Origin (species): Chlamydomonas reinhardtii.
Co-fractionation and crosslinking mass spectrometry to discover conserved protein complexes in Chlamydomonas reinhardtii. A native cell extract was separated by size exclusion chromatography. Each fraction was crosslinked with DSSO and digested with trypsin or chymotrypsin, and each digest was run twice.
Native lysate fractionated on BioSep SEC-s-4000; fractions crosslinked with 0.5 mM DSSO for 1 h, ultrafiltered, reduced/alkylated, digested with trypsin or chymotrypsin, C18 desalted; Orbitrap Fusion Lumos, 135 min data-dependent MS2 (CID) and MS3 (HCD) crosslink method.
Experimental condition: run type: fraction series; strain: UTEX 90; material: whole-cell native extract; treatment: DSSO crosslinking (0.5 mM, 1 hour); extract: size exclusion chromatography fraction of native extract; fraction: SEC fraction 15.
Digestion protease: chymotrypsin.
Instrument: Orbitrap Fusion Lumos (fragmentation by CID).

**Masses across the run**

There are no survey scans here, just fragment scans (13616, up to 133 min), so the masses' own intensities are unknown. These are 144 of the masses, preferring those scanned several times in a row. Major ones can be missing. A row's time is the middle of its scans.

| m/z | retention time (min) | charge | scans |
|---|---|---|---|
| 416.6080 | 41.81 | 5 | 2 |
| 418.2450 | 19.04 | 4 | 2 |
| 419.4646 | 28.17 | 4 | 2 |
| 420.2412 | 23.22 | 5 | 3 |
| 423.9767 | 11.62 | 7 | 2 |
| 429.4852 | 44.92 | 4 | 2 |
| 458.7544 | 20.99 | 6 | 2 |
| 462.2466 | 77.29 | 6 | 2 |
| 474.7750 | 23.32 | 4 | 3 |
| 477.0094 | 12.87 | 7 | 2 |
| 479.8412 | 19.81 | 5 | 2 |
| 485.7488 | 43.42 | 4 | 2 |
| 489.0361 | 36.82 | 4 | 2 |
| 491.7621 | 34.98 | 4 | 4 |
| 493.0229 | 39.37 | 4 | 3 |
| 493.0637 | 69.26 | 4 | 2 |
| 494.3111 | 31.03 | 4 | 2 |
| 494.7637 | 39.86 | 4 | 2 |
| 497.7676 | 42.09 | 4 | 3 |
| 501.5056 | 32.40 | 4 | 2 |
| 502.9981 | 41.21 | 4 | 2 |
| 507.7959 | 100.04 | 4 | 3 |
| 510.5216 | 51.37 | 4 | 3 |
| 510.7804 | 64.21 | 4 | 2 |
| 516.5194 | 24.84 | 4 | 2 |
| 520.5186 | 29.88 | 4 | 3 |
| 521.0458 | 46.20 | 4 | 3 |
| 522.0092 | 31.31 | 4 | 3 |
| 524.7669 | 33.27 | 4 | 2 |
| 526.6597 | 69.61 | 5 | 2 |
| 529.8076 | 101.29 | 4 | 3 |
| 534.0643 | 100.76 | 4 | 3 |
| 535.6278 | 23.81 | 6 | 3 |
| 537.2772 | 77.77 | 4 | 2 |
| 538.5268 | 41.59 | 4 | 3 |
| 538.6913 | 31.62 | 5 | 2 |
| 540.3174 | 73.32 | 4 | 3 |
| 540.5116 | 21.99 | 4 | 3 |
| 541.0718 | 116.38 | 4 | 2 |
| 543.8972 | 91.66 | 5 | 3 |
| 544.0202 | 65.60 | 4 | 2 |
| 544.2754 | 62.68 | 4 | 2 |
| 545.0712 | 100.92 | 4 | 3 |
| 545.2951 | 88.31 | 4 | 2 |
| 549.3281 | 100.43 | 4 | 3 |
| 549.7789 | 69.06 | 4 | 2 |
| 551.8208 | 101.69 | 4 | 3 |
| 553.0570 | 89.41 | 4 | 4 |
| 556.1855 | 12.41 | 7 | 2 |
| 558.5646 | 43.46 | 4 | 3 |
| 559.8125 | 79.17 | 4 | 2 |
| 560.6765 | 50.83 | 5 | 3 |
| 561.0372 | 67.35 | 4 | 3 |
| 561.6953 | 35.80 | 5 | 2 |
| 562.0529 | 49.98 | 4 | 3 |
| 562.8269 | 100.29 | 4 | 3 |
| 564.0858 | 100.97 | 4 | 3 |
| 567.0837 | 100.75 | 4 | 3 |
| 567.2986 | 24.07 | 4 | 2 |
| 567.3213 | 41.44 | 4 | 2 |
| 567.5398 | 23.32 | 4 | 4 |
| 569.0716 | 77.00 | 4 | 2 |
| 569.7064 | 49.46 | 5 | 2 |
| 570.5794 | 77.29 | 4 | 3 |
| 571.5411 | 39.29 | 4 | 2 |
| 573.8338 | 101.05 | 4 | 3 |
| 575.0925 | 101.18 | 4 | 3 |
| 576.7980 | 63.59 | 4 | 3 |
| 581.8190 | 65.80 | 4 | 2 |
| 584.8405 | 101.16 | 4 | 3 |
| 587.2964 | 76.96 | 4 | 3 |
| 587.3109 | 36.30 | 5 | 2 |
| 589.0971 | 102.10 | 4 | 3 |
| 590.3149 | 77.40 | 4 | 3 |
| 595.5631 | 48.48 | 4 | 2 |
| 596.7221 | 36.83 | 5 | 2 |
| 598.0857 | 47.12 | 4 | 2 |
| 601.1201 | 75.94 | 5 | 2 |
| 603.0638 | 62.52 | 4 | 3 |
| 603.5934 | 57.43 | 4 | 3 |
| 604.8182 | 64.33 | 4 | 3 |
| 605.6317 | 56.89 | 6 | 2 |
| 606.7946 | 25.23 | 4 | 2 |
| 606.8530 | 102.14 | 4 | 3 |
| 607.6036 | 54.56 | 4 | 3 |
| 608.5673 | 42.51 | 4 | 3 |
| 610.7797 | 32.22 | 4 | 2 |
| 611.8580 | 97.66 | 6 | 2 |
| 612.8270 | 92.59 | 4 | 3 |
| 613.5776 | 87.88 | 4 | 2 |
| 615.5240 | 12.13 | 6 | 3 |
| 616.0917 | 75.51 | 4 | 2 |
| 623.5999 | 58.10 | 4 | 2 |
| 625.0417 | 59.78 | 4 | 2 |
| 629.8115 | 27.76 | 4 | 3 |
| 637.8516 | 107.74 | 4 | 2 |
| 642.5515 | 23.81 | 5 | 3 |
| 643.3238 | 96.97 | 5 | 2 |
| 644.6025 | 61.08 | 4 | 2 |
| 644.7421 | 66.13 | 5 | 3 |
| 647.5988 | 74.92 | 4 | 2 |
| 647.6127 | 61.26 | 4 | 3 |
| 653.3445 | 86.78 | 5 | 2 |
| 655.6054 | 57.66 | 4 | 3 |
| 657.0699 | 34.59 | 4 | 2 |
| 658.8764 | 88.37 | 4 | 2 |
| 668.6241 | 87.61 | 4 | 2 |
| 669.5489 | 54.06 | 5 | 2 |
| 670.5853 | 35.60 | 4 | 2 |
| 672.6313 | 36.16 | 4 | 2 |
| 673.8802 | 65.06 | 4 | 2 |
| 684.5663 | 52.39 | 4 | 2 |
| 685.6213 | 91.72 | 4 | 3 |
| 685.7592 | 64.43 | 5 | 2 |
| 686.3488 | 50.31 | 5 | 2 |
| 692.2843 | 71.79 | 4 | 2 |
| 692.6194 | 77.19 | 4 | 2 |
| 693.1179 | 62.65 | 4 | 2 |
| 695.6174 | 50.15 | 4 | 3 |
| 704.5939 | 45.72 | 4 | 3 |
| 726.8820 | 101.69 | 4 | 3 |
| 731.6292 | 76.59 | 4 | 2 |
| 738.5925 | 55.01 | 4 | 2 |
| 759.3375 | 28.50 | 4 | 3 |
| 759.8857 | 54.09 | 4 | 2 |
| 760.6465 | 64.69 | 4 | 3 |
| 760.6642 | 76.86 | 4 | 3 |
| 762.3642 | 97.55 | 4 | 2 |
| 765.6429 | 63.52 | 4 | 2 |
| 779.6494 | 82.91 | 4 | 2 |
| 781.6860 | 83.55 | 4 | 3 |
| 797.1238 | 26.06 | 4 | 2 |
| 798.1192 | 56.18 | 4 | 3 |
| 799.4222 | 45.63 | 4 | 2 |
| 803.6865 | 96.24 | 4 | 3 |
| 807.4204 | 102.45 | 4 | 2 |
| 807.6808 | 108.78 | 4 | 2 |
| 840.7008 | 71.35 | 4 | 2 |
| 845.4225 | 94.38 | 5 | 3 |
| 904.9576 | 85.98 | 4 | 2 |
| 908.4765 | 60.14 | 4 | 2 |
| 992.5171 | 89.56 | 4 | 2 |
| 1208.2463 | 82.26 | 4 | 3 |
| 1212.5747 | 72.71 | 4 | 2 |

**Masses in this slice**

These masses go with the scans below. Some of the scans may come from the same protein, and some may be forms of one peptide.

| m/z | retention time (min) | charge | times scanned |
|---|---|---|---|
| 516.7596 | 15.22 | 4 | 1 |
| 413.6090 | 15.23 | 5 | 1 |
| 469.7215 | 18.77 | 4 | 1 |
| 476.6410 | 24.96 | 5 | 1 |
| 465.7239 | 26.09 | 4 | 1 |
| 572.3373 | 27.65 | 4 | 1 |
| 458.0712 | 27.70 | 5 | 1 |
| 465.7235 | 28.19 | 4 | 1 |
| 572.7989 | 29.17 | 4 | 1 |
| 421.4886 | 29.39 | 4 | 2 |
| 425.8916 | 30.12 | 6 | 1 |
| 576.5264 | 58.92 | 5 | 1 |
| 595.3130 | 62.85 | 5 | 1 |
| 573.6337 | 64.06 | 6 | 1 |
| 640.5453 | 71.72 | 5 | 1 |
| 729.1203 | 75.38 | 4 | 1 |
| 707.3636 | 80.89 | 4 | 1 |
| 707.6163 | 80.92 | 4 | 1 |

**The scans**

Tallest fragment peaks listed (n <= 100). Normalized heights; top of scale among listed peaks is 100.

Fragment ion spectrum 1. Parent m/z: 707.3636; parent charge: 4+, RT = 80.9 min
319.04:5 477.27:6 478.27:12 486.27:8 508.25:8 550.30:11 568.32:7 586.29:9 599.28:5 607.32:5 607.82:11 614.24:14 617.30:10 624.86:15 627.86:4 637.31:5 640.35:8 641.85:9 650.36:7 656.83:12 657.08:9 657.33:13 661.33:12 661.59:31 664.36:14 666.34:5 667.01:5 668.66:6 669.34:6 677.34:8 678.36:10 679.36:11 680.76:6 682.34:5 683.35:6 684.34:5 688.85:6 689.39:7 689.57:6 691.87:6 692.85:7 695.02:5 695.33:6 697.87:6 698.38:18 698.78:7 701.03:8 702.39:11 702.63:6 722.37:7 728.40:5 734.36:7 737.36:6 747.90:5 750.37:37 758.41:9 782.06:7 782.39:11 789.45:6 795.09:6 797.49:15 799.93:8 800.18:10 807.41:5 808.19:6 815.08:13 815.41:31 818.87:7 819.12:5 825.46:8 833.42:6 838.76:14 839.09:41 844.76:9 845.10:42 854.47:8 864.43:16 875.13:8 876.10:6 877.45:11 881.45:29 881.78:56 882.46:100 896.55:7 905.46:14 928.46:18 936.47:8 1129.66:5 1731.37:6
Best match: LAQAVRQGFQDIGANSIKM[Oxidation]AREMLY [85%]; or other [15%]
Source protein: Inosine-5'-monophosphate dehydrogenase (CHLRE_14g614300v5, A8JAP7)
Explained peaks:
| m/z | ion |
|---|---|
| 782.39 | y6 |
| 750.37 | y13^2 |
| 864.43 | y15^2 |
| 928.46 | y16^2 |
| 782.06 | y20^3 |
| 815.08 | y21^3 |
| 838.76 | y22^3 |
| 881.45 | y23^3 |
| 661.33 | y23^4 |
| 486.27 | b9^2 |
| 550.30 | b10^2 |
| 607.82 | b11^2 |
| 664.36 | b12^2 |
| 844.76 | b23^3 |
| 882.46 | b24^3 |
| 477.27 | b9-H2O^2 |
| 661.59 | y23^4 M+1 |
| 815.41 | y21^3 M+1 |
| 839.09 | y22^3 M+1 |
| 881.78 | y23^3 M+1 |

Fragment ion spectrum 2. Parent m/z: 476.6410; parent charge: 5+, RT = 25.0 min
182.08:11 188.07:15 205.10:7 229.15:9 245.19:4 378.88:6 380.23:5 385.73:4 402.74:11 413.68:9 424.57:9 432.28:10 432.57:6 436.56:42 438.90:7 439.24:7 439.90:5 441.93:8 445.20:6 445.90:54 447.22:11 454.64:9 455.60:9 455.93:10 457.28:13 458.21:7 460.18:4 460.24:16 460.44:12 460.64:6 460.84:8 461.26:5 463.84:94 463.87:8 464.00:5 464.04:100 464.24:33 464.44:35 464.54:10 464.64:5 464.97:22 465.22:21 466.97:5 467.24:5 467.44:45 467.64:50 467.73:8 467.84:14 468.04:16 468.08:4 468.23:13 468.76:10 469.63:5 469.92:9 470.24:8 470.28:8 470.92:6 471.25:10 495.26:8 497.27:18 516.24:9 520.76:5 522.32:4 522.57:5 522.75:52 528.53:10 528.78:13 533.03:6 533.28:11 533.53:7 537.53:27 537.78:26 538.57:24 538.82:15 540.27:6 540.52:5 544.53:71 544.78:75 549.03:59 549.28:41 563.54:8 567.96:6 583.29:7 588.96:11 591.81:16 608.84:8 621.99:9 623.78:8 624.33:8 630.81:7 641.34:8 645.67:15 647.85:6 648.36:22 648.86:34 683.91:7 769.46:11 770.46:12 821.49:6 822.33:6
Best match: RC[Carbamidomethyl]GAAVGTRDSDRERVKM[Oxidation]LW [85%]; or other [15%]
Source protein: Inosine-5'-monophosphate dehydrogenase (CHLRE_14g614300v5, A8JAP7)
Explained peaks:
| m/z | ion |
|---|---|
| 205.10 | y1 |
| 465.22 | y3 |
| 445.90 | y10^3 |
| 588.96 | y14^3 |
| 621.99 | y15^3 |
| 645.67 | y16^3 |
| 445.20 | b4 |
| 516.24 | b5 |
| 522.75 | b10^2 |
| 623.78 | b12^2 |
| 468.23 | b13^3 |
| 463.84 | prec-CH4SO^5 |
| 464.04 | prec-CH4SO^5 M+1 |
| 464.24 | prec-CH4SO^5 M+2 |
| 464.44 | prec-CH4SO^5 M+3 |

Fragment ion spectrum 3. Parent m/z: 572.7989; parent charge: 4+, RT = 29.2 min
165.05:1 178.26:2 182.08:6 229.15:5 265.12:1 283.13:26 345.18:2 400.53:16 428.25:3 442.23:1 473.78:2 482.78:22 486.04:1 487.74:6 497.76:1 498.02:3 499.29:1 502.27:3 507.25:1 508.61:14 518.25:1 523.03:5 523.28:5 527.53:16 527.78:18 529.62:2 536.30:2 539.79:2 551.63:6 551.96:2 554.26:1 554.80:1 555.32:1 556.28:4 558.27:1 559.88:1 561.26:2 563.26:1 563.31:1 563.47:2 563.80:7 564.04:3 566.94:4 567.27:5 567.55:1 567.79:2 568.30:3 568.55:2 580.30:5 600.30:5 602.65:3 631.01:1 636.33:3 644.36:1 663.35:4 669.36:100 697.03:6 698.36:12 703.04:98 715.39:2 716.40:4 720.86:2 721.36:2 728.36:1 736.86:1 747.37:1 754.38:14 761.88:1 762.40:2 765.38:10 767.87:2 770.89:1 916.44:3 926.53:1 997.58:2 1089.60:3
Best match: DGN[Deamidated]GRRSARIDPVKPGQTVTY [75%]; or other [25%]
Source protein: Ferroxidase-like protein (FOX1, Q8LL91), if the peptide is right
Explained peaks:
| m/z | ion |
|---|---|
| 182.08 | y1 |
| 283.13 | y2 |
| 765.38 | y7 |
| 1089.60 | y10 |
| 600.30 | b11^2 |
| 400.53 | b11^3 |
| 698.36 | b13^2 |
| 508.61 | b14^3 |
| 602.65 | b17^3 |
| 636.33 | b18^3 |
| 669.36 | b19^3 |
| 703.04 | b20^3 |
| 265.12 | y2-H2O |
| 747.37 | y7-H2O |
| 536.30 | y10-H2O^2 |
| 568.30 | prec-H2O^4 |
| 568.55 | prec-H2O^4 M+1 |

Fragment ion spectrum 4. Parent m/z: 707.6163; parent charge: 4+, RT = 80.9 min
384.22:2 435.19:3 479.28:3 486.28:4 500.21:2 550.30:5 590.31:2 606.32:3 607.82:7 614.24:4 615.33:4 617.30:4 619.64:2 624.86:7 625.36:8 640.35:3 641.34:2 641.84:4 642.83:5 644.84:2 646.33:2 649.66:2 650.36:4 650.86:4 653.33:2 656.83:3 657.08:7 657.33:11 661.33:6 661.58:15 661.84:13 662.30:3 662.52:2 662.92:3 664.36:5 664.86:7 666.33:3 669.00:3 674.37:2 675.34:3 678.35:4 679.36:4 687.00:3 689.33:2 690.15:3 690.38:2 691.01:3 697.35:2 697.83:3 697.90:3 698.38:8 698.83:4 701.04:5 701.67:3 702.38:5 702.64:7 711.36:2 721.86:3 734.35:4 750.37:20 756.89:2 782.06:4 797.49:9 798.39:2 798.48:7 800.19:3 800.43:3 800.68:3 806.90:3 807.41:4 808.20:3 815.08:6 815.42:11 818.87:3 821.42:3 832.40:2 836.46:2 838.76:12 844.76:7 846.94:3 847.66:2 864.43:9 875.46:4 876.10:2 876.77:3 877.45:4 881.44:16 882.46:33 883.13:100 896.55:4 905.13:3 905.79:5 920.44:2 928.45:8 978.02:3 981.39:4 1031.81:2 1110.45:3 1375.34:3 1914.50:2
Best match: LAQAVRQGFQDIGANSIKM[Oxidation]AREMLY picked at isotope +1 [65%]; or LAQAVRQGFQDIGANSIKMAREM[Oxidation]LY picked at isotope +1 [30%]
Source protein: Inosine-5'-monophosphate dehydrogenase (CHLRE_14g614300v5, A8JAP7)
Explained peaks, taking the likeliest candidate:
| m/z | ion |
|---|---|
| 711.36 | y5 |
| 721.86 | y12^2 |
| 750.37 | y13^2 |
| 806.90 | y14^2 |
| 864.43 | y15^2 |
| 928.45 | y16^2 |
| 782.06 | y20^3 |
| 815.08 | y21^3 |
| 838.76 | y22^3 |
| 881.44 | y23^3 |
| 661.33 | y23^4 |
| 905.13 | y24^3 |
| 384.22 | b4 |
| 486.28 | b9^2 |
| 550.30 | b10^2 |
| 607.82 | b11^2 |
| 664.36 | b12^2 |
| 844.76 | b23^3 |
| 882.46 | b24^3 |
| 798.39 | y14-NH3^2 |
| 661.58 | y23^4 M+1 |
| 661.84 | y23^4 M+2 |
| 664.86 | b12^2 M+1 |
| 807.41 | y14^2 M+1 |
| 815.42 | y21^3 M+1 |

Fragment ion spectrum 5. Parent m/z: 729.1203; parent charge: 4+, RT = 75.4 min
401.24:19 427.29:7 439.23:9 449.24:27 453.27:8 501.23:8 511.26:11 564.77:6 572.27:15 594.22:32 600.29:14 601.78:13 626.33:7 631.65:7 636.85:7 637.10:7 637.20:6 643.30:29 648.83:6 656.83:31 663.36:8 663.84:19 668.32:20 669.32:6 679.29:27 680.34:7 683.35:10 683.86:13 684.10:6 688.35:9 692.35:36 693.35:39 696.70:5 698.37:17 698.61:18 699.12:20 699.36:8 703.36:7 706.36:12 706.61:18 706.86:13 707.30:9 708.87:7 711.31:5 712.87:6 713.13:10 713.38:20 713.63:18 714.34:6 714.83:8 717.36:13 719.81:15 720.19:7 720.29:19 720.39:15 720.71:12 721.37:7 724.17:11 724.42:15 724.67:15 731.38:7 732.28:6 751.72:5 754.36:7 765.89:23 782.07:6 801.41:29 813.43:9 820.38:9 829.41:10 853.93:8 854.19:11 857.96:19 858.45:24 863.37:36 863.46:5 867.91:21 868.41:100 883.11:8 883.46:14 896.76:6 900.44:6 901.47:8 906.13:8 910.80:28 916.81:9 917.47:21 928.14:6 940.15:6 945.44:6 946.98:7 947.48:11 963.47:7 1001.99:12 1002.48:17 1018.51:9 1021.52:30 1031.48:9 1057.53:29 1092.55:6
Best match: GVDASAAAPVAM[Oxidation]AAIAAPGAAAAPAVEEKTTF [90%]
Source protein: Uncharacterized protein (CHLRE_13g581650v5, A0A2K3D0E8)
Explained peaks:
| m/z | ion |
|---|---|
| 754.36 | y6 |
| 1021.52 | y9 |
| 511.26 | y9^2 |
| 1092.55 | y10 |
| 765.89 | y16^2 |
| 801.41 | y17^2 |
| 857.96 | y18^2 |
| 501.23 | b6 |
| 572.27 | b7 |
| 643.30 | b8 |
| 721.37 | y15-H2O^2 |
| 713.13 | prec-CH4SO^4 |
| 713.38 | prec-CH4SO^4 M+1 |
| 713.63 | prec-CH4SO^4 M+2 |
| 858.45 | y18^2 M+1 |

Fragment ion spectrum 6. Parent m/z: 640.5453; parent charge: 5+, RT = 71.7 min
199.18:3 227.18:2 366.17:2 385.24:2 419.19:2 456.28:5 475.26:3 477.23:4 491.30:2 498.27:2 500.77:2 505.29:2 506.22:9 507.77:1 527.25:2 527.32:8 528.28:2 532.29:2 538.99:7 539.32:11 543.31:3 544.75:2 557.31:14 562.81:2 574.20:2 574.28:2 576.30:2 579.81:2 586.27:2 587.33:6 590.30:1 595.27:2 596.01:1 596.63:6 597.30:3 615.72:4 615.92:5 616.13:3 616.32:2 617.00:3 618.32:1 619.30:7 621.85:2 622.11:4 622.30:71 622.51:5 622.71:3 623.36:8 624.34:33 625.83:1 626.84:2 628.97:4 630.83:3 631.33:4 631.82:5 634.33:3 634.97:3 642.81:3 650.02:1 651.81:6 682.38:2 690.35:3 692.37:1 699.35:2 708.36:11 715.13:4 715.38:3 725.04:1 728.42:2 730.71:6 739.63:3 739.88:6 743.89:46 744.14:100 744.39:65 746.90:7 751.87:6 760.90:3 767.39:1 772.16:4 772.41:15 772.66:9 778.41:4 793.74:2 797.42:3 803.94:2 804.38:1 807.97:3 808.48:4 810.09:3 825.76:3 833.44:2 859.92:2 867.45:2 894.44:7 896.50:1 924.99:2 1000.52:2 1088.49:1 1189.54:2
Best match: ILDGRVAGNIDQVNQILEVGSRQEGARKY [90%]
Source protein: COP9 signalosome complex subunit 2 (CHLRE_01g030800v5, A0A2K3E6P1)
Explained peaks:
| m/z | ion |
|---|---|
| 576.30 | y10^2 |
| 625.83 | y11^2 |
| 690.35 | y12^2 |
| 746.90 | y13^2 |
| 498.27 | y13^3 |
| 692.37 | y18^3 |
| 730.71 | y19^3 |
| 227.18 | b2 |
| 896.50 | b9 |
| 505.29 | b10^2 |
| 562.81 | b11^2 |
| 626.84 | b12^2 |
| 797.42 | b15^2 |
| 833.44 | y7-H2O |
| 618.32 | b12-NH3^2 |
| 199.18 | a2 |

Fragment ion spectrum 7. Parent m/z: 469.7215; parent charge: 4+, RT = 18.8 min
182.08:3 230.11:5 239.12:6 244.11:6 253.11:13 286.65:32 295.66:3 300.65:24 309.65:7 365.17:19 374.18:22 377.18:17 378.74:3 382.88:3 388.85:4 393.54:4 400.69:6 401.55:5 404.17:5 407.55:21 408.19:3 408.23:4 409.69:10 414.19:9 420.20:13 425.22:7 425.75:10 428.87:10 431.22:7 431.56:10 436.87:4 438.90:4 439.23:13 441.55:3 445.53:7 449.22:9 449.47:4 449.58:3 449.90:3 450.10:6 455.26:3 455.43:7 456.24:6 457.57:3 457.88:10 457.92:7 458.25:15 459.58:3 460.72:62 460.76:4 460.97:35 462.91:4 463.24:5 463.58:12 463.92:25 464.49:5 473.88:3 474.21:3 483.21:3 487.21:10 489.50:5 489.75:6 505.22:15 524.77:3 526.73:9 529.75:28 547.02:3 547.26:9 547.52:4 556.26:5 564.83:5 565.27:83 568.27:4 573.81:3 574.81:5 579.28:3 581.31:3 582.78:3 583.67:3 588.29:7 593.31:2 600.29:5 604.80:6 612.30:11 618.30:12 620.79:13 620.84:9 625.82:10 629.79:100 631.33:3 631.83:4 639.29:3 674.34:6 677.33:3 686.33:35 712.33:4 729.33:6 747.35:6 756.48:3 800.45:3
Best match: RGM[Oxidation]GSLEAM[Oxidation]AKGSETRY [99%]
Source protein: Inosine-5'-monophosphate dehydrogenase (CHLRE_14g614300v5, A8JAP7)
Explained peaks:
| m/z | ion |
|---|---|
| 182.08 | y1 |
| 439.23 | y3 |
| 568.27 | y4 |
| 712.33 | y6 |
| 456.24 | y8^2 |
| 529.75 | y9^2 |
| 565.27 | y10^2 |
| 377.18 | y10^3 |
| 629.79 | y11^2 |
| 420.20 | y11^3 |
| 686.33 | y12^2 |
| 505.22 | b5 |
| 253.11 | b5^2 |
| 618.30 | b6 |
| 309.65 | b6^2 |
| 747.35 | b7 |
| 374.18 | b7^2 |
| 409.69 | b8^2 |
| 483.21 | b9^2 |
| 582.78 | b11^2 |
| 388.85 | b11^3 |
| 436.87 | b13^3 |
| 556.26 | y10-H2O^2 |
| 620.79 | y11-H2O^2 |
| 677.33 | y12-H2O^2 |
| 487.21 | b5-H2O |
| 244.11 | b5-H2O^2 |
| 600.29 | b6-H2O |
| 300.65 | b6-H2O^2 |
| 729.33 | b7-H2O |
| 365.17 | b7-H2O^2 |
| 400.69 | b8-H2O^2 |
| 474.21 | b9-H2O^2 |

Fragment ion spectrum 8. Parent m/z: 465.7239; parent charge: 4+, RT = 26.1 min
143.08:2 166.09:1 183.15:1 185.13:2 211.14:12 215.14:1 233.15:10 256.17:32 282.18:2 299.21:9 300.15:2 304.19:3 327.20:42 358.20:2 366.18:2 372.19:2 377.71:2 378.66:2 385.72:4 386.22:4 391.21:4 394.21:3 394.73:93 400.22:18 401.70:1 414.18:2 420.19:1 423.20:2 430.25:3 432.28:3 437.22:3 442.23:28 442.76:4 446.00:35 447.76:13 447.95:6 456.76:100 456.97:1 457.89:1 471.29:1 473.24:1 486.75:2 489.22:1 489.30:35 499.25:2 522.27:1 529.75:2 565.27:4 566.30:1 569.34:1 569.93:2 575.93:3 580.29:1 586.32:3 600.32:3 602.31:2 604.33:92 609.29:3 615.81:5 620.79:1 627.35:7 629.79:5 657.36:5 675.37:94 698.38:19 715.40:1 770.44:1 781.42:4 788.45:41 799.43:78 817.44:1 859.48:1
Against scan 7, this peptide measures about 15.99 Da lighter. Recurring here: that scan's y9^2, y10^2, y11^2 and y11^3. Moved by the same mass, divided by the ion's charge: that scan's b5 to 489.22, b6 to 602.31, b7^2 to 366.18, b8^2 to 401.70.
Best match: RGMGSLEAM[Oxidation]AKGSETRY [90%]
Source protein: Inosine-5'-monophosphate dehydrogenase (CHLRE_14g614300v5, A8JAP7)
Explained peaks:
| m/z | ion |
|---|---|
| 529.75 | y9^2 |
| 565.27 | y10^2 |
| 629.79 | y11^2 |
| 420.19 | y11^3 |
| 457.89 | y12^3 |
| 489.22 | b5 |
| 602.31 | b6 |
| 366.18 | b7^2 |
| 401.70 | b8^2 |
| 620.79 | y11-H2O^2 |

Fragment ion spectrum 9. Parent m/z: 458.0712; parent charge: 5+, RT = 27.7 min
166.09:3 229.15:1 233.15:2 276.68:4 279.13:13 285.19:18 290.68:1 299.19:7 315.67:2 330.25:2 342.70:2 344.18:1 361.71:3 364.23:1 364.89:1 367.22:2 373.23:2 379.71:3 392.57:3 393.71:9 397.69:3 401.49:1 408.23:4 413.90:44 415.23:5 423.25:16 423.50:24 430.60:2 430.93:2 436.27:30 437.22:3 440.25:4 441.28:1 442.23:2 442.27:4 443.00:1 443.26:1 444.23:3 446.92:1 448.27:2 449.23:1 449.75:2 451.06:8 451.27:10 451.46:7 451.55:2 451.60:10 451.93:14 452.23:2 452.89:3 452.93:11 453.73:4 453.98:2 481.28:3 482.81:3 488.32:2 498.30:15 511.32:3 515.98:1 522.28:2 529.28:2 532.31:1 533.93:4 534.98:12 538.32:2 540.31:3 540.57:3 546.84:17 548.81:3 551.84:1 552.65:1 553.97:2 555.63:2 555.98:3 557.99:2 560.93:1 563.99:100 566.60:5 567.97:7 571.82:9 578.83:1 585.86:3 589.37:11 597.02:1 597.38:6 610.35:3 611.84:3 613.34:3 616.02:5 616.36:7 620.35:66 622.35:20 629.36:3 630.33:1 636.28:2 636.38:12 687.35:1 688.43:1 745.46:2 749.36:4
Best match: KIAQGVSGAVKDKGSIRKTVPF [90%]
Source protein: Inosine-5'-monophosphate dehydrogenase (CHLRE_14g614300v5, A8JAP7)
Explained peaks:
| m/z | ion |
|---|---|
| 166.09 | y1 |
| 515.98 | y14^3 |
| 534.98 | y15^3 |
| 563.99 | y16^3 |
| 597.02 | y17^3 |
| 616.02 | y18^3 |
| 441.28 | b4 |
| 498.30 | b5 |
| 597.38 | b6 |
| 299.19 | b6^2 |
| 342.70 | b7^2 |
| 481.28 | b5-NH3 |
| 290.68 | b6-NH3^2 |
| 511.32 | b11-H2O^2 |
| 616.36 | y18^3 M+1 |

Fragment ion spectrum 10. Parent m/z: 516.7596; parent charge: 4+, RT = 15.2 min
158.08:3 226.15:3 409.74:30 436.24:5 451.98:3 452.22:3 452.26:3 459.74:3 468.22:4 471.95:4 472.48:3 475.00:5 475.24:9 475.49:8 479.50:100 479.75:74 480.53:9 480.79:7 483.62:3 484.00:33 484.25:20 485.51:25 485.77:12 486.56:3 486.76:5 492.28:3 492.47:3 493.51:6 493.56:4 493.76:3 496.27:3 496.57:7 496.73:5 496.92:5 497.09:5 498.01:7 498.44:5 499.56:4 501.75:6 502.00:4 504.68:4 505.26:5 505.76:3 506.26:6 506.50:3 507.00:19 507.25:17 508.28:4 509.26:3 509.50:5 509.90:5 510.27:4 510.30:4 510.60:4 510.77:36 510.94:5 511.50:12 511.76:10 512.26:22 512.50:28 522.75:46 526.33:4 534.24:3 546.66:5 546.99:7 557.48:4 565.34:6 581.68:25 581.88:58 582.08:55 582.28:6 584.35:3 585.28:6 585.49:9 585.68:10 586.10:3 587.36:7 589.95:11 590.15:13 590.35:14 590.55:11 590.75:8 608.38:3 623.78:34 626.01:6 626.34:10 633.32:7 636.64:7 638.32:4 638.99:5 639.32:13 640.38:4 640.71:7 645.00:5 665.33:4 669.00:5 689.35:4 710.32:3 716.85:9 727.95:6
Relative to scan 2, this peptide measures about 315.16 Da lighter. Shared peaks include that scan's b10^2, b12^2 and b13^3.
Best match: RC[Carbamidomethyl]GAAVGTRDSDRERVKM [60%]; or other [40%]
Source protein: Inosine-5'-monophosphate dehydrogenase (CHLRE_14g614300v5, A8JAP7), if the peptide is right
Explained peaks:
| m/z | ion |
|---|---|
| 409.74 | y6^2 |
| 510.77 | y8^2 |
| 636.64 | y17^3 |
| 522.75 | b10^2 |
| 623.78 | b12^2 |
| 468.22 | b13^3 |
| 638.99 | b17^3 |
| 716.85 | y12-NH3^2 |
| 512.26 | prec-H2O^4 |
| 512.50 | prec-NH3^4 |

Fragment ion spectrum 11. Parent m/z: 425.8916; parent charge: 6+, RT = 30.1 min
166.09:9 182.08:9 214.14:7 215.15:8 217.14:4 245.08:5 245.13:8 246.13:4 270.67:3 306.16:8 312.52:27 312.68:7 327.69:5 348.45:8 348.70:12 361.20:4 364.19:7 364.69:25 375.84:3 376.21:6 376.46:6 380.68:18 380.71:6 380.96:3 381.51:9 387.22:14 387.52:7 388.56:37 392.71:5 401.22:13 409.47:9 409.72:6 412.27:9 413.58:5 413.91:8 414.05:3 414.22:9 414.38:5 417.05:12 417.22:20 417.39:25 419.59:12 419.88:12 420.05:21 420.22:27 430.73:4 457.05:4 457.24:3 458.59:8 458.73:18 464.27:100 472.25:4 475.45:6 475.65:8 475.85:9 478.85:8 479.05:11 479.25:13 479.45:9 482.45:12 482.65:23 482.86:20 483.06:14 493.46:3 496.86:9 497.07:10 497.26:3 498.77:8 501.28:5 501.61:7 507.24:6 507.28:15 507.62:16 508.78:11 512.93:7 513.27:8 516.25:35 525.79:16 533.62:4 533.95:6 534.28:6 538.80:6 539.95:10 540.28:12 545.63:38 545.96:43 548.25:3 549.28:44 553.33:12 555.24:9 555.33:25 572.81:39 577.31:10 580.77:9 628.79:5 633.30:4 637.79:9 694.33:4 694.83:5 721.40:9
Best match: AAQIRNFDDENLIDKKNARRY [99%]
Source protein: 3-oxoacyl-[acyl-carrier-protein] synthase (CHLRE_11g467723v5, A0A2K3D7U3)
Explained peaks:
| m/z | ion |
|---|---|
| 182.08 | y1 |
| 312.52 | y7^3 |
| 525.79 | y8^2 |
| 388.56 | y9^3 |
| 464.27 | y11^3 |
| 507.28 | y12^3 |
| 545.63 | y13^3 |
| 414.05 | y20^6 |
| 270.67 | b5^2 |
| 327.69 | b6^2 |
| 401.22 | b7^2 |
| 458.73 | b8^2 |
| 516.25 | b9^2 |
| 580.77 | b10^2 |
| 637.79 | b11^2 |
| 694.33 | b12^2 |
| 392.71 | b7-NH3^2 |
| 507.24 | b9-H2O^2 |
| 628.79 | b11-H2O^2 |
| 507.62 | y12^3 M+1 |
| 545.96 | y13^3 M+1 |
| 694.83 | b12^2 M+1 |

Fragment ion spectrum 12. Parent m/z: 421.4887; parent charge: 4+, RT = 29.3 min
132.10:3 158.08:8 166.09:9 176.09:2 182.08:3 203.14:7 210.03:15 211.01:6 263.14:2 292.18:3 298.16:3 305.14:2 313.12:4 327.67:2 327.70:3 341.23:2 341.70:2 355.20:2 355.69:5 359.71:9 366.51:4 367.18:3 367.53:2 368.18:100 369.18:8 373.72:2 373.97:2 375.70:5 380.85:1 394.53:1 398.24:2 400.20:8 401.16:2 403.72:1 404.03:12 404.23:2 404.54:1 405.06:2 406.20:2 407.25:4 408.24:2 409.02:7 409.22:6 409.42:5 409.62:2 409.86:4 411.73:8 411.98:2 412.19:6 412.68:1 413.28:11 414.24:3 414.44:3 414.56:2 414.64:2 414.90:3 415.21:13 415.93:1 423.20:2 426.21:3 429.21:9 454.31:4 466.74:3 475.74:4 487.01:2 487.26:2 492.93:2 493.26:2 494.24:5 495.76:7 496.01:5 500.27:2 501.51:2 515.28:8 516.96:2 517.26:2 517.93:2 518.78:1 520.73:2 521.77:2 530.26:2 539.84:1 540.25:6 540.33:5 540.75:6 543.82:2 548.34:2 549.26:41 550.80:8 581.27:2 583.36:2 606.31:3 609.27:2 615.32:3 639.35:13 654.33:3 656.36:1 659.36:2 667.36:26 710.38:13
Best match: RALIEAGARPAKPGEF [75%]; or other [25%]
Source protein: TrmE-type G domain-containing protein (CHLRE_16g681238v5, A0A2K3CVZ3), if the peptide is right
Explained peaks:
| m/z | ion |
|---|---|
| 166.09 | y1 |
| 515.28 | y10^2 |
| 550.80 | y11^2 |
| 367.53 | y11^3 |
| 615.32 | y12^2 |
| 341.23 | b3 |
| 454.31 | b4 |
| 583.36 | b5 |
| 292.18 | b5^2 |
| 327.70 | b6^2 |
| 606.31 | y12-H2O^2 |

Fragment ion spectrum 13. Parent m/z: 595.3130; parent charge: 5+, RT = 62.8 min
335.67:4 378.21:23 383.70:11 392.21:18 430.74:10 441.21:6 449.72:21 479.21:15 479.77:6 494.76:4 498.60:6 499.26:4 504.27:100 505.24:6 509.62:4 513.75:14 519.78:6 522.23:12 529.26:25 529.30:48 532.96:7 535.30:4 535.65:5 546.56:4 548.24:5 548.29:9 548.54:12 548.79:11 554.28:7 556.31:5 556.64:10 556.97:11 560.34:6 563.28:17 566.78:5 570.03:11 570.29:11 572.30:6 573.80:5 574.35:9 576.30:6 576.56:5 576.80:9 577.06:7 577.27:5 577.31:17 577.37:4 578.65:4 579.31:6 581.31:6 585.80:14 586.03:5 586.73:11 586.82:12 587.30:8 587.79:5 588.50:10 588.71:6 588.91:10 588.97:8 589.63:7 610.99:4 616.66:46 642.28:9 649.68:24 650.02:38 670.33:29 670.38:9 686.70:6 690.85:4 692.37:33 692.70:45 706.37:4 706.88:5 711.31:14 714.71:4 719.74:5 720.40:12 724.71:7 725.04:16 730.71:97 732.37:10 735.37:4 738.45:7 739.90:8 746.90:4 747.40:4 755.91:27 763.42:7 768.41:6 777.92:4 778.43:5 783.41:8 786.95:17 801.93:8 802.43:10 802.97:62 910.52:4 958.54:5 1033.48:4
Against scan 6, this peptide measures about 226.16 Da lighter. Shared peaks include scan 6's y10^2, y13^2, y18^3 and y19^3. Shifted by that mass, divided by the ion's charge: scan 6's b9 to 670.33 (b7 here), b10^2 to 392.21 (b8^2 here), b11^2 to 449.72 (b9^2 here), b12^2 to 513.75 (b10^2 here).
Best match: DGRVAGNIDQVNQILEVGSRQEGARKY [90%]
Source protein: COP9 signalosome complex subunit 2 (CHLRE_01g030800v5, A0A2K3E6P1)
Explained peaks:
| m/z | ion |
|---|---|
| 504.27 | y8^2 |
| 576.30 | y10^2 |
| 746.90 | y13^2 |
| 578.65 | y15^3 |
| 616.66 | y16^3 |
| 649.68 | y17^3 |
| 692.37 | y18^3 |
| 730.71 | y19^3 |
| 768.41 | y20^3 |
| 572.30 | y26^5 |
| 499.26 | b5 |
| 670.33 | b7 |
| 335.67 | b7^2 |
| 783.41 | b8 |
| 392.21 | b8^2 |
| 449.72 | b9^2 |
| 513.75 | b10^2 |
| 563.28 | b11^2 |
| 577.31 | y5-NH3 |
| 383.70 | b8-NH3^2 |
| 441.21 | b9-NH3^2 |
| 505.24 | b10-NH3^2 |
| 554.28 | b11-H2O^2 |
| 732.37 | b14-NH3^2 |
| 650.02 | y17^3 M+1 |
| 692.70 | y18^3 M+1 |
| 747.40 | y13^2 M+1 |

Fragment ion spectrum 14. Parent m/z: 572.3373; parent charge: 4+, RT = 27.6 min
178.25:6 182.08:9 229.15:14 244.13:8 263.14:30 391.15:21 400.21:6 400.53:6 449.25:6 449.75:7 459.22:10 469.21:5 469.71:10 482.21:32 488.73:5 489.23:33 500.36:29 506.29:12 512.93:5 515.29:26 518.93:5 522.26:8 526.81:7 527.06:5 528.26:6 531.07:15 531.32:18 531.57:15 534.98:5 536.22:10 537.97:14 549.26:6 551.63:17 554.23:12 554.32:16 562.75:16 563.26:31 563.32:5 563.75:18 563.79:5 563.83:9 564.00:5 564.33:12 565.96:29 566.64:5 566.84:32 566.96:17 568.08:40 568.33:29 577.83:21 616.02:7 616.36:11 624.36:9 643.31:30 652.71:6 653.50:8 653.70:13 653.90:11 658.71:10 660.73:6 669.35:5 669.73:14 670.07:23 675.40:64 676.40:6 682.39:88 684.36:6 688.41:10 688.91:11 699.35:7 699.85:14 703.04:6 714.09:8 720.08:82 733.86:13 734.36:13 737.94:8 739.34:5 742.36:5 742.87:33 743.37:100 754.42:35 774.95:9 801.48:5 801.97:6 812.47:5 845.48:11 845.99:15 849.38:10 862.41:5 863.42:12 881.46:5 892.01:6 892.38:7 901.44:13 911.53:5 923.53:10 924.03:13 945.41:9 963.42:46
The same neutral mass as scan 9, in a different charge state and at about the same time. Recurring here: that scan's y15^3, y16^3 and y18^3.
Best match: KIAQGVSGAVKDKGSIRKTVPF [99%]
Source protein: Inosine-5'-monophosphate dehydrogenase (CHLRE_14g614300v5, A8JAP7)
Explained peaks:
| m/z | ion |
|---|---|
| 263.14 | y2 |
| 566.84 | y10^2 |
| 624.36 | y11^2 |
| 688.41 | y12^2 |
| 737.94 | y13^2 |
| 801.97 | y15^2 |
| 534.98 | y15^3 |
| 845.48 | y16^2 |
| 564.00 | y16^3 |
| 923.53 | y18^2 |
| 616.02 | y18^3 |
| 658.71 | y19^3 |
| 682.39 | y20^3 |
| 720.08 | y21^3 |
| 911.53 | b10 |
| 577.83 | b12^2 |
| 675.40 | b20^3 |
| 568.08 | prec-NH3^4 |
| 244.13 | internal GVS |
| 568.33 | prec-NH3^4 M+1 |
| 616.36 | y18^3 M+1 |
| 688.91 | y12^2 M+1 |
| 845.99 | y16^2 M+1 |
| 924.03 | y18^2 M+1 |

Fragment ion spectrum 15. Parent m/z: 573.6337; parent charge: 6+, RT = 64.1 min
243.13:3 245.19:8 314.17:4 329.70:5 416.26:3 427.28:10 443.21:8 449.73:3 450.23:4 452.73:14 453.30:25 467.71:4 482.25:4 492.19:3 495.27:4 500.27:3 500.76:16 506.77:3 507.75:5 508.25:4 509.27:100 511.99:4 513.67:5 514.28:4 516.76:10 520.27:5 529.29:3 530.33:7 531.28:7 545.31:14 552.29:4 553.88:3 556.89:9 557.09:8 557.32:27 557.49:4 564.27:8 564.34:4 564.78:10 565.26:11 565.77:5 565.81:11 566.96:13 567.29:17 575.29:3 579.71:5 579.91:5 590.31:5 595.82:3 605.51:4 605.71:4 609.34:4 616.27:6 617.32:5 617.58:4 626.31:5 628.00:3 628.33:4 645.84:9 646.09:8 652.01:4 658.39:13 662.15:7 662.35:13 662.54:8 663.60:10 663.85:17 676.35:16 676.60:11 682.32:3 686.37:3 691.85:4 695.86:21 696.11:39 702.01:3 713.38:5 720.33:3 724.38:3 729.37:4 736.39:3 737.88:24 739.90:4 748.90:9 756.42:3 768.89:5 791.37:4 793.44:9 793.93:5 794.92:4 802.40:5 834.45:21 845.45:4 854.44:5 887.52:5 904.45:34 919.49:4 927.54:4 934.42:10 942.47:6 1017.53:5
Best match: no peptide assigned

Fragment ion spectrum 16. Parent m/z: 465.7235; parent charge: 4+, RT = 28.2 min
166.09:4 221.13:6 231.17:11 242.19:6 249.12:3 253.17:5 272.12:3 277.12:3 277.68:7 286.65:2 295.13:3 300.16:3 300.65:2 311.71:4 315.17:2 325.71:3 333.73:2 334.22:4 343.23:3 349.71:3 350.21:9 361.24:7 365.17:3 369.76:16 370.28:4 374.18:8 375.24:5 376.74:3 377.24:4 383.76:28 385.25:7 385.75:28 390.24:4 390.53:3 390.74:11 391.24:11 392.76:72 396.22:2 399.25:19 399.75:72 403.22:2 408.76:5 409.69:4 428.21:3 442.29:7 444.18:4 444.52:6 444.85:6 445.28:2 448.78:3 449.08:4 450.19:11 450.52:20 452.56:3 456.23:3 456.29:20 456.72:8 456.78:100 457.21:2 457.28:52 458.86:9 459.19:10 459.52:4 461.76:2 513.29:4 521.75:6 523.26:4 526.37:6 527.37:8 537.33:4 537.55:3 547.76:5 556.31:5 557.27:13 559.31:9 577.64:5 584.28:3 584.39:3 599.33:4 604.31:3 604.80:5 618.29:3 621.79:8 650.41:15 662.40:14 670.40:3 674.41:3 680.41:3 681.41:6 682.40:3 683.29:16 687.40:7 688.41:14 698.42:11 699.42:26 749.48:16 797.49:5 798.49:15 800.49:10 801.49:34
Compared with scan 7, this peptide measures about 15.99 Da lighter. The peaks in common include that scan's b7^2, b8^2 and y8^2. Shifted by that mass, divided by the ion's charge: scan 7's y9^2 to 521.75, y10^2 to 557.27, y11^2 to 621.79.
Best match: RGM[Oxidation]GSLEAMAKGSETRY [90%]
Source protein: Inosine-5'-monophosphate dehydrogenase (CHLRE_14g614300v5, A8JAP7)
Explained peaks:
| m/z | ion |
|---|---|
| 456.23 | y8^2 |
| 521.75 | y9^2 |
| 557.27 | y10^2 |
| 621.79 | y11^2 |
| 452.56 | y12^3 |
| 374.18 | b7^2 |
| 409.69 | b8^2 |
| 300.65 | b6-H2O^2 |
| 365.17 | b7-H2O^2 |

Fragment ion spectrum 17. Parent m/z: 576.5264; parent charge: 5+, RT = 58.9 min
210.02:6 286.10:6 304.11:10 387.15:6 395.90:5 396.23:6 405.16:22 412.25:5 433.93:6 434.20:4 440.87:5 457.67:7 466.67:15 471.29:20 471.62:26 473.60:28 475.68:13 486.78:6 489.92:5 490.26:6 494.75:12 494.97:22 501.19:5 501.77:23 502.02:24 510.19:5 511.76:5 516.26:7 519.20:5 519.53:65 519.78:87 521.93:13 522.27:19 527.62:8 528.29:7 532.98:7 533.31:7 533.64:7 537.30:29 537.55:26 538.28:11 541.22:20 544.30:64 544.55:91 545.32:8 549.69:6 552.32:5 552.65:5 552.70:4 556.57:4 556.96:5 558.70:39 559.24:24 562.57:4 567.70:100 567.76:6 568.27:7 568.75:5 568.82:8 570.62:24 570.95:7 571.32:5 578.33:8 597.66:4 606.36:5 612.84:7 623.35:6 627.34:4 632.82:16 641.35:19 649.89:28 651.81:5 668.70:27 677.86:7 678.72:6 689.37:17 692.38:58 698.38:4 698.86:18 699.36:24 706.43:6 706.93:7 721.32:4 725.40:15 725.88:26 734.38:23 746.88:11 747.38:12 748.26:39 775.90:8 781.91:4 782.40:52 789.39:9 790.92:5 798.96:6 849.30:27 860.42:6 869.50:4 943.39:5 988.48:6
Best match: HVARVANALGVPIIADGGVQNSGHITKAL [90%]
Source protein: Inosine-5'-monophosphate dehydrogenase (CHLRE_14g614300v5, A8JAP7)
Explained peaks:
| m/z | ion |
|---|---|
| 612.84 | y12^2 |
| 641.35 | y13^2 |
| 698.86 | y14^2 |
| 734.38 | y15^2 |
| 489.92 | y15^3 |
| 790.92 | y16^2 |
| 527.62 | y16^3 |
| 597.66 | y18^3 |
| 395.90 | b12^3 |
| 649.89 | b13^2 |
| 706.43 | b14^2 |
| 471.29 | b14^3 |
| 494.97 | b15^3 |
| 533.31 | b16^3 |
| 552.32 | b17^3 |
| 781.91 | y16-H2O^2 |
| 396.23 | b12^3 M+1 |
| 471.62 | b14^3 M+1 |
| 490.26 | y15^3 M+1 |
| 552.65 | b17^3 M+1 |
| 699.36 | y14^2 M+1 |
| 706.93 | b14^2 M+1 |

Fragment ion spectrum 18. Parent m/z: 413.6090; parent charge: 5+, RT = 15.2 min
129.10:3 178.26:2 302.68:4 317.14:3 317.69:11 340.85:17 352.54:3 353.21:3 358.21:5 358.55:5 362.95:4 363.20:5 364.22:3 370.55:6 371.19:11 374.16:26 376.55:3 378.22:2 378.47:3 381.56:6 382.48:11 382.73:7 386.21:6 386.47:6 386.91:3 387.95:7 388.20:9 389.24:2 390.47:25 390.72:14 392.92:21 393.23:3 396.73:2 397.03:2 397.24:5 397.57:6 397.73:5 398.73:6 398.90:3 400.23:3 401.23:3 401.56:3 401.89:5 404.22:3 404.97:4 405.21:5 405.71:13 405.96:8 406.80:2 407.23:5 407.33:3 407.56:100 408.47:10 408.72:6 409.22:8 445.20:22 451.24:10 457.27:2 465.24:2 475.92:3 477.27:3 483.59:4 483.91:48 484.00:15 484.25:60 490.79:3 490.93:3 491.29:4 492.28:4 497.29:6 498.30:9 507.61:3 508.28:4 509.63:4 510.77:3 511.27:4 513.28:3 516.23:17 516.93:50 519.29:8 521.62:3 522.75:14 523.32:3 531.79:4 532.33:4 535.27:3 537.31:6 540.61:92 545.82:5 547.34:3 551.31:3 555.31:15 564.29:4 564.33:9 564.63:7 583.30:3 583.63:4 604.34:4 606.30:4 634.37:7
Relative to scan 2, this peptide measures about 315.16 Da lighter. Shared peaks include scan 2's b4, b5 and b10^2. Moved by the same mass, divided by the ion's charge: scan 2's y10^3 to 340.85 (y8^3 here), y14^3 to 483.91 (y12^3 here), y15^3 to 516.93 (y13^3 here), y16^3 to 540.61 (y14^3 here).
Best match: RC[Carbamidomethyl]GAAVGTRDSDRERVKM [90%]
Source protein: Inosine-5'-monophosphate dehydrogenase (CHLRE_14g614300v5, A8JAP7)
Explained peaks:
| m/z | ion |
|---|---|
| 510.77 | y8^2 |
| 340.85 | y8^3 |
| 483.91 | y12^3 |
| 516.93 | y13^3 |
| 540.61 | y14^3 |
| 564.29 | y15^3 |
| 583.30 | y16^3 |
| 317.14 | b2 |
| 374.16 | b3 |
| 445.20 | b4 |
| 516.23 | b5 |
| 465.24 | b9^2 |
| 522.75 | b10^2 |
| 484.25 | y12^3 M+1 |
| 564.63 | y15^3 M+1 |
| 583.63 | y16^3 M+1 |

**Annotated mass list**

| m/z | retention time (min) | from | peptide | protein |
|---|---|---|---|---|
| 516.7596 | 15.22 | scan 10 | RC[Carbamidomethyl]GAAVGTRDSDRERVKM (uncertain) | Inosine-5'-monophosphate dehydrogenase (A8JAP7), if the peptide is right |
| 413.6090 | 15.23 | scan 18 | RC[Carbamidomethyl]GAAVGTRDSDRERVKM | Inosine-5'-monophosphate dehydrogenase (A8JAP7) |
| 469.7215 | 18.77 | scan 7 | RGM[Oxidation]GSLEAM[Oxidation]AKGSETRY | Inosine-5'-monophosphate dehydrogenase (A8JAP7) |
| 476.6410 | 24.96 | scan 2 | RC[Carbamidomethyl]GAAVGTRDSDRERVKM[Oxidation]LW | Inosine-5'-monophosphate dehydrogenase (A8JAP7) |
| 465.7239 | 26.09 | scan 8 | RGMGSLEAM[Oxidation]AKGSETRY | Inosine-5'-monophosphate dehydrogenase (A8JAP7) |
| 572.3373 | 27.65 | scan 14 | KIAQGVSGAVKDKGSIRKTVPF | Inosine-5'-monophosphate dehydrogenase (A8JAP7) |
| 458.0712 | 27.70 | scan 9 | KIAQGVSGAVKDKGSIRKTVPF | Inosine-5'-monophosphate dehydrogenase (A8JAP7) |
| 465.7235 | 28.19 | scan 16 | RGM[Oxidation]GSLEAMAKGSETRY | Inosine-5'-monophosphate dehydrogenase (A8JAP7) |
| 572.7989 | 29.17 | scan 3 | DGN[Deamidated]GRRSARIDPVKPGQTVTY (uncertain) | FOX1, if the peptide is right |
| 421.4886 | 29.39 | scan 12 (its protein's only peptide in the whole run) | RALIEAGARPAKPGEF (uncertain) | TrmE-type G domain-containing protein (A0A2K3CVZ3), if the peptide is right (rests on one peptide) |
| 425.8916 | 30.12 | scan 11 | AAQIRNFDDENLIDKKNARRY | 3-oxoacyl-[acyl-carrier-protein] synthase (A0A2K3D7U3) |
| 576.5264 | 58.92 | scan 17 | HVARVANALGVPIIADGGVQNSGHITKAL | Inosine-5'-monophosphate dehydrogenase (A8JAP7) |
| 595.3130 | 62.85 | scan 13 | DGRVAGNIDQVNQILEVGSRQEGARKY | COP9 signalosome complex subunit 2 (A0A2K3E6P1) |
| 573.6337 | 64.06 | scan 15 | not assigned | - |
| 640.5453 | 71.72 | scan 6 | ILDGRVAGNIDQVNQILEVGSRQEGARKY | COP9 signalosome complex subunit 2 (A0A2K3E6P1) |
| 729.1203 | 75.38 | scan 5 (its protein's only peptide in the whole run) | GVDASAAAPVAM[Oxidation]AAIAAPGAAAAPAVEEKTTF | Uncharacterized protein (A0A2K3D0E8) (rests on one peptide) |
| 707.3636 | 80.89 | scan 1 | LAQAVRQGFQDIGANSIKM[Oxidation]AREMLY | Inosine-5'-monophosphate dehydrogenase (A8JAP7) |
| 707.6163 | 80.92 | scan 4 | LAQAVRQGFQDIGANSIKM[Oxidation]AREMLY picked at isotope +1 (site uncertain) | Inosine-5'-monophosphate dehydrogenase (A8JAP7) |

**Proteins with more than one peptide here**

- Scans 1, 2, 4, 7, 8, 9, 14, 16, 17 and 18: 6 peptides of Inosine-5'-monophosphate dehydrogenase (CHLRE_14g614300v5, A8JAP7). These scans cover residues 239-258, 344-372, 407-423 and 431-477 of its 507 residues. Scan 10 may belong here too.
- Scans 6 and 13: 2 peptides of COP9 signalosome complex subunit 2 (CHLRE_01g030800v5, A0A2K3E6P1). These scans cover residues 388-416 of its 442 residues.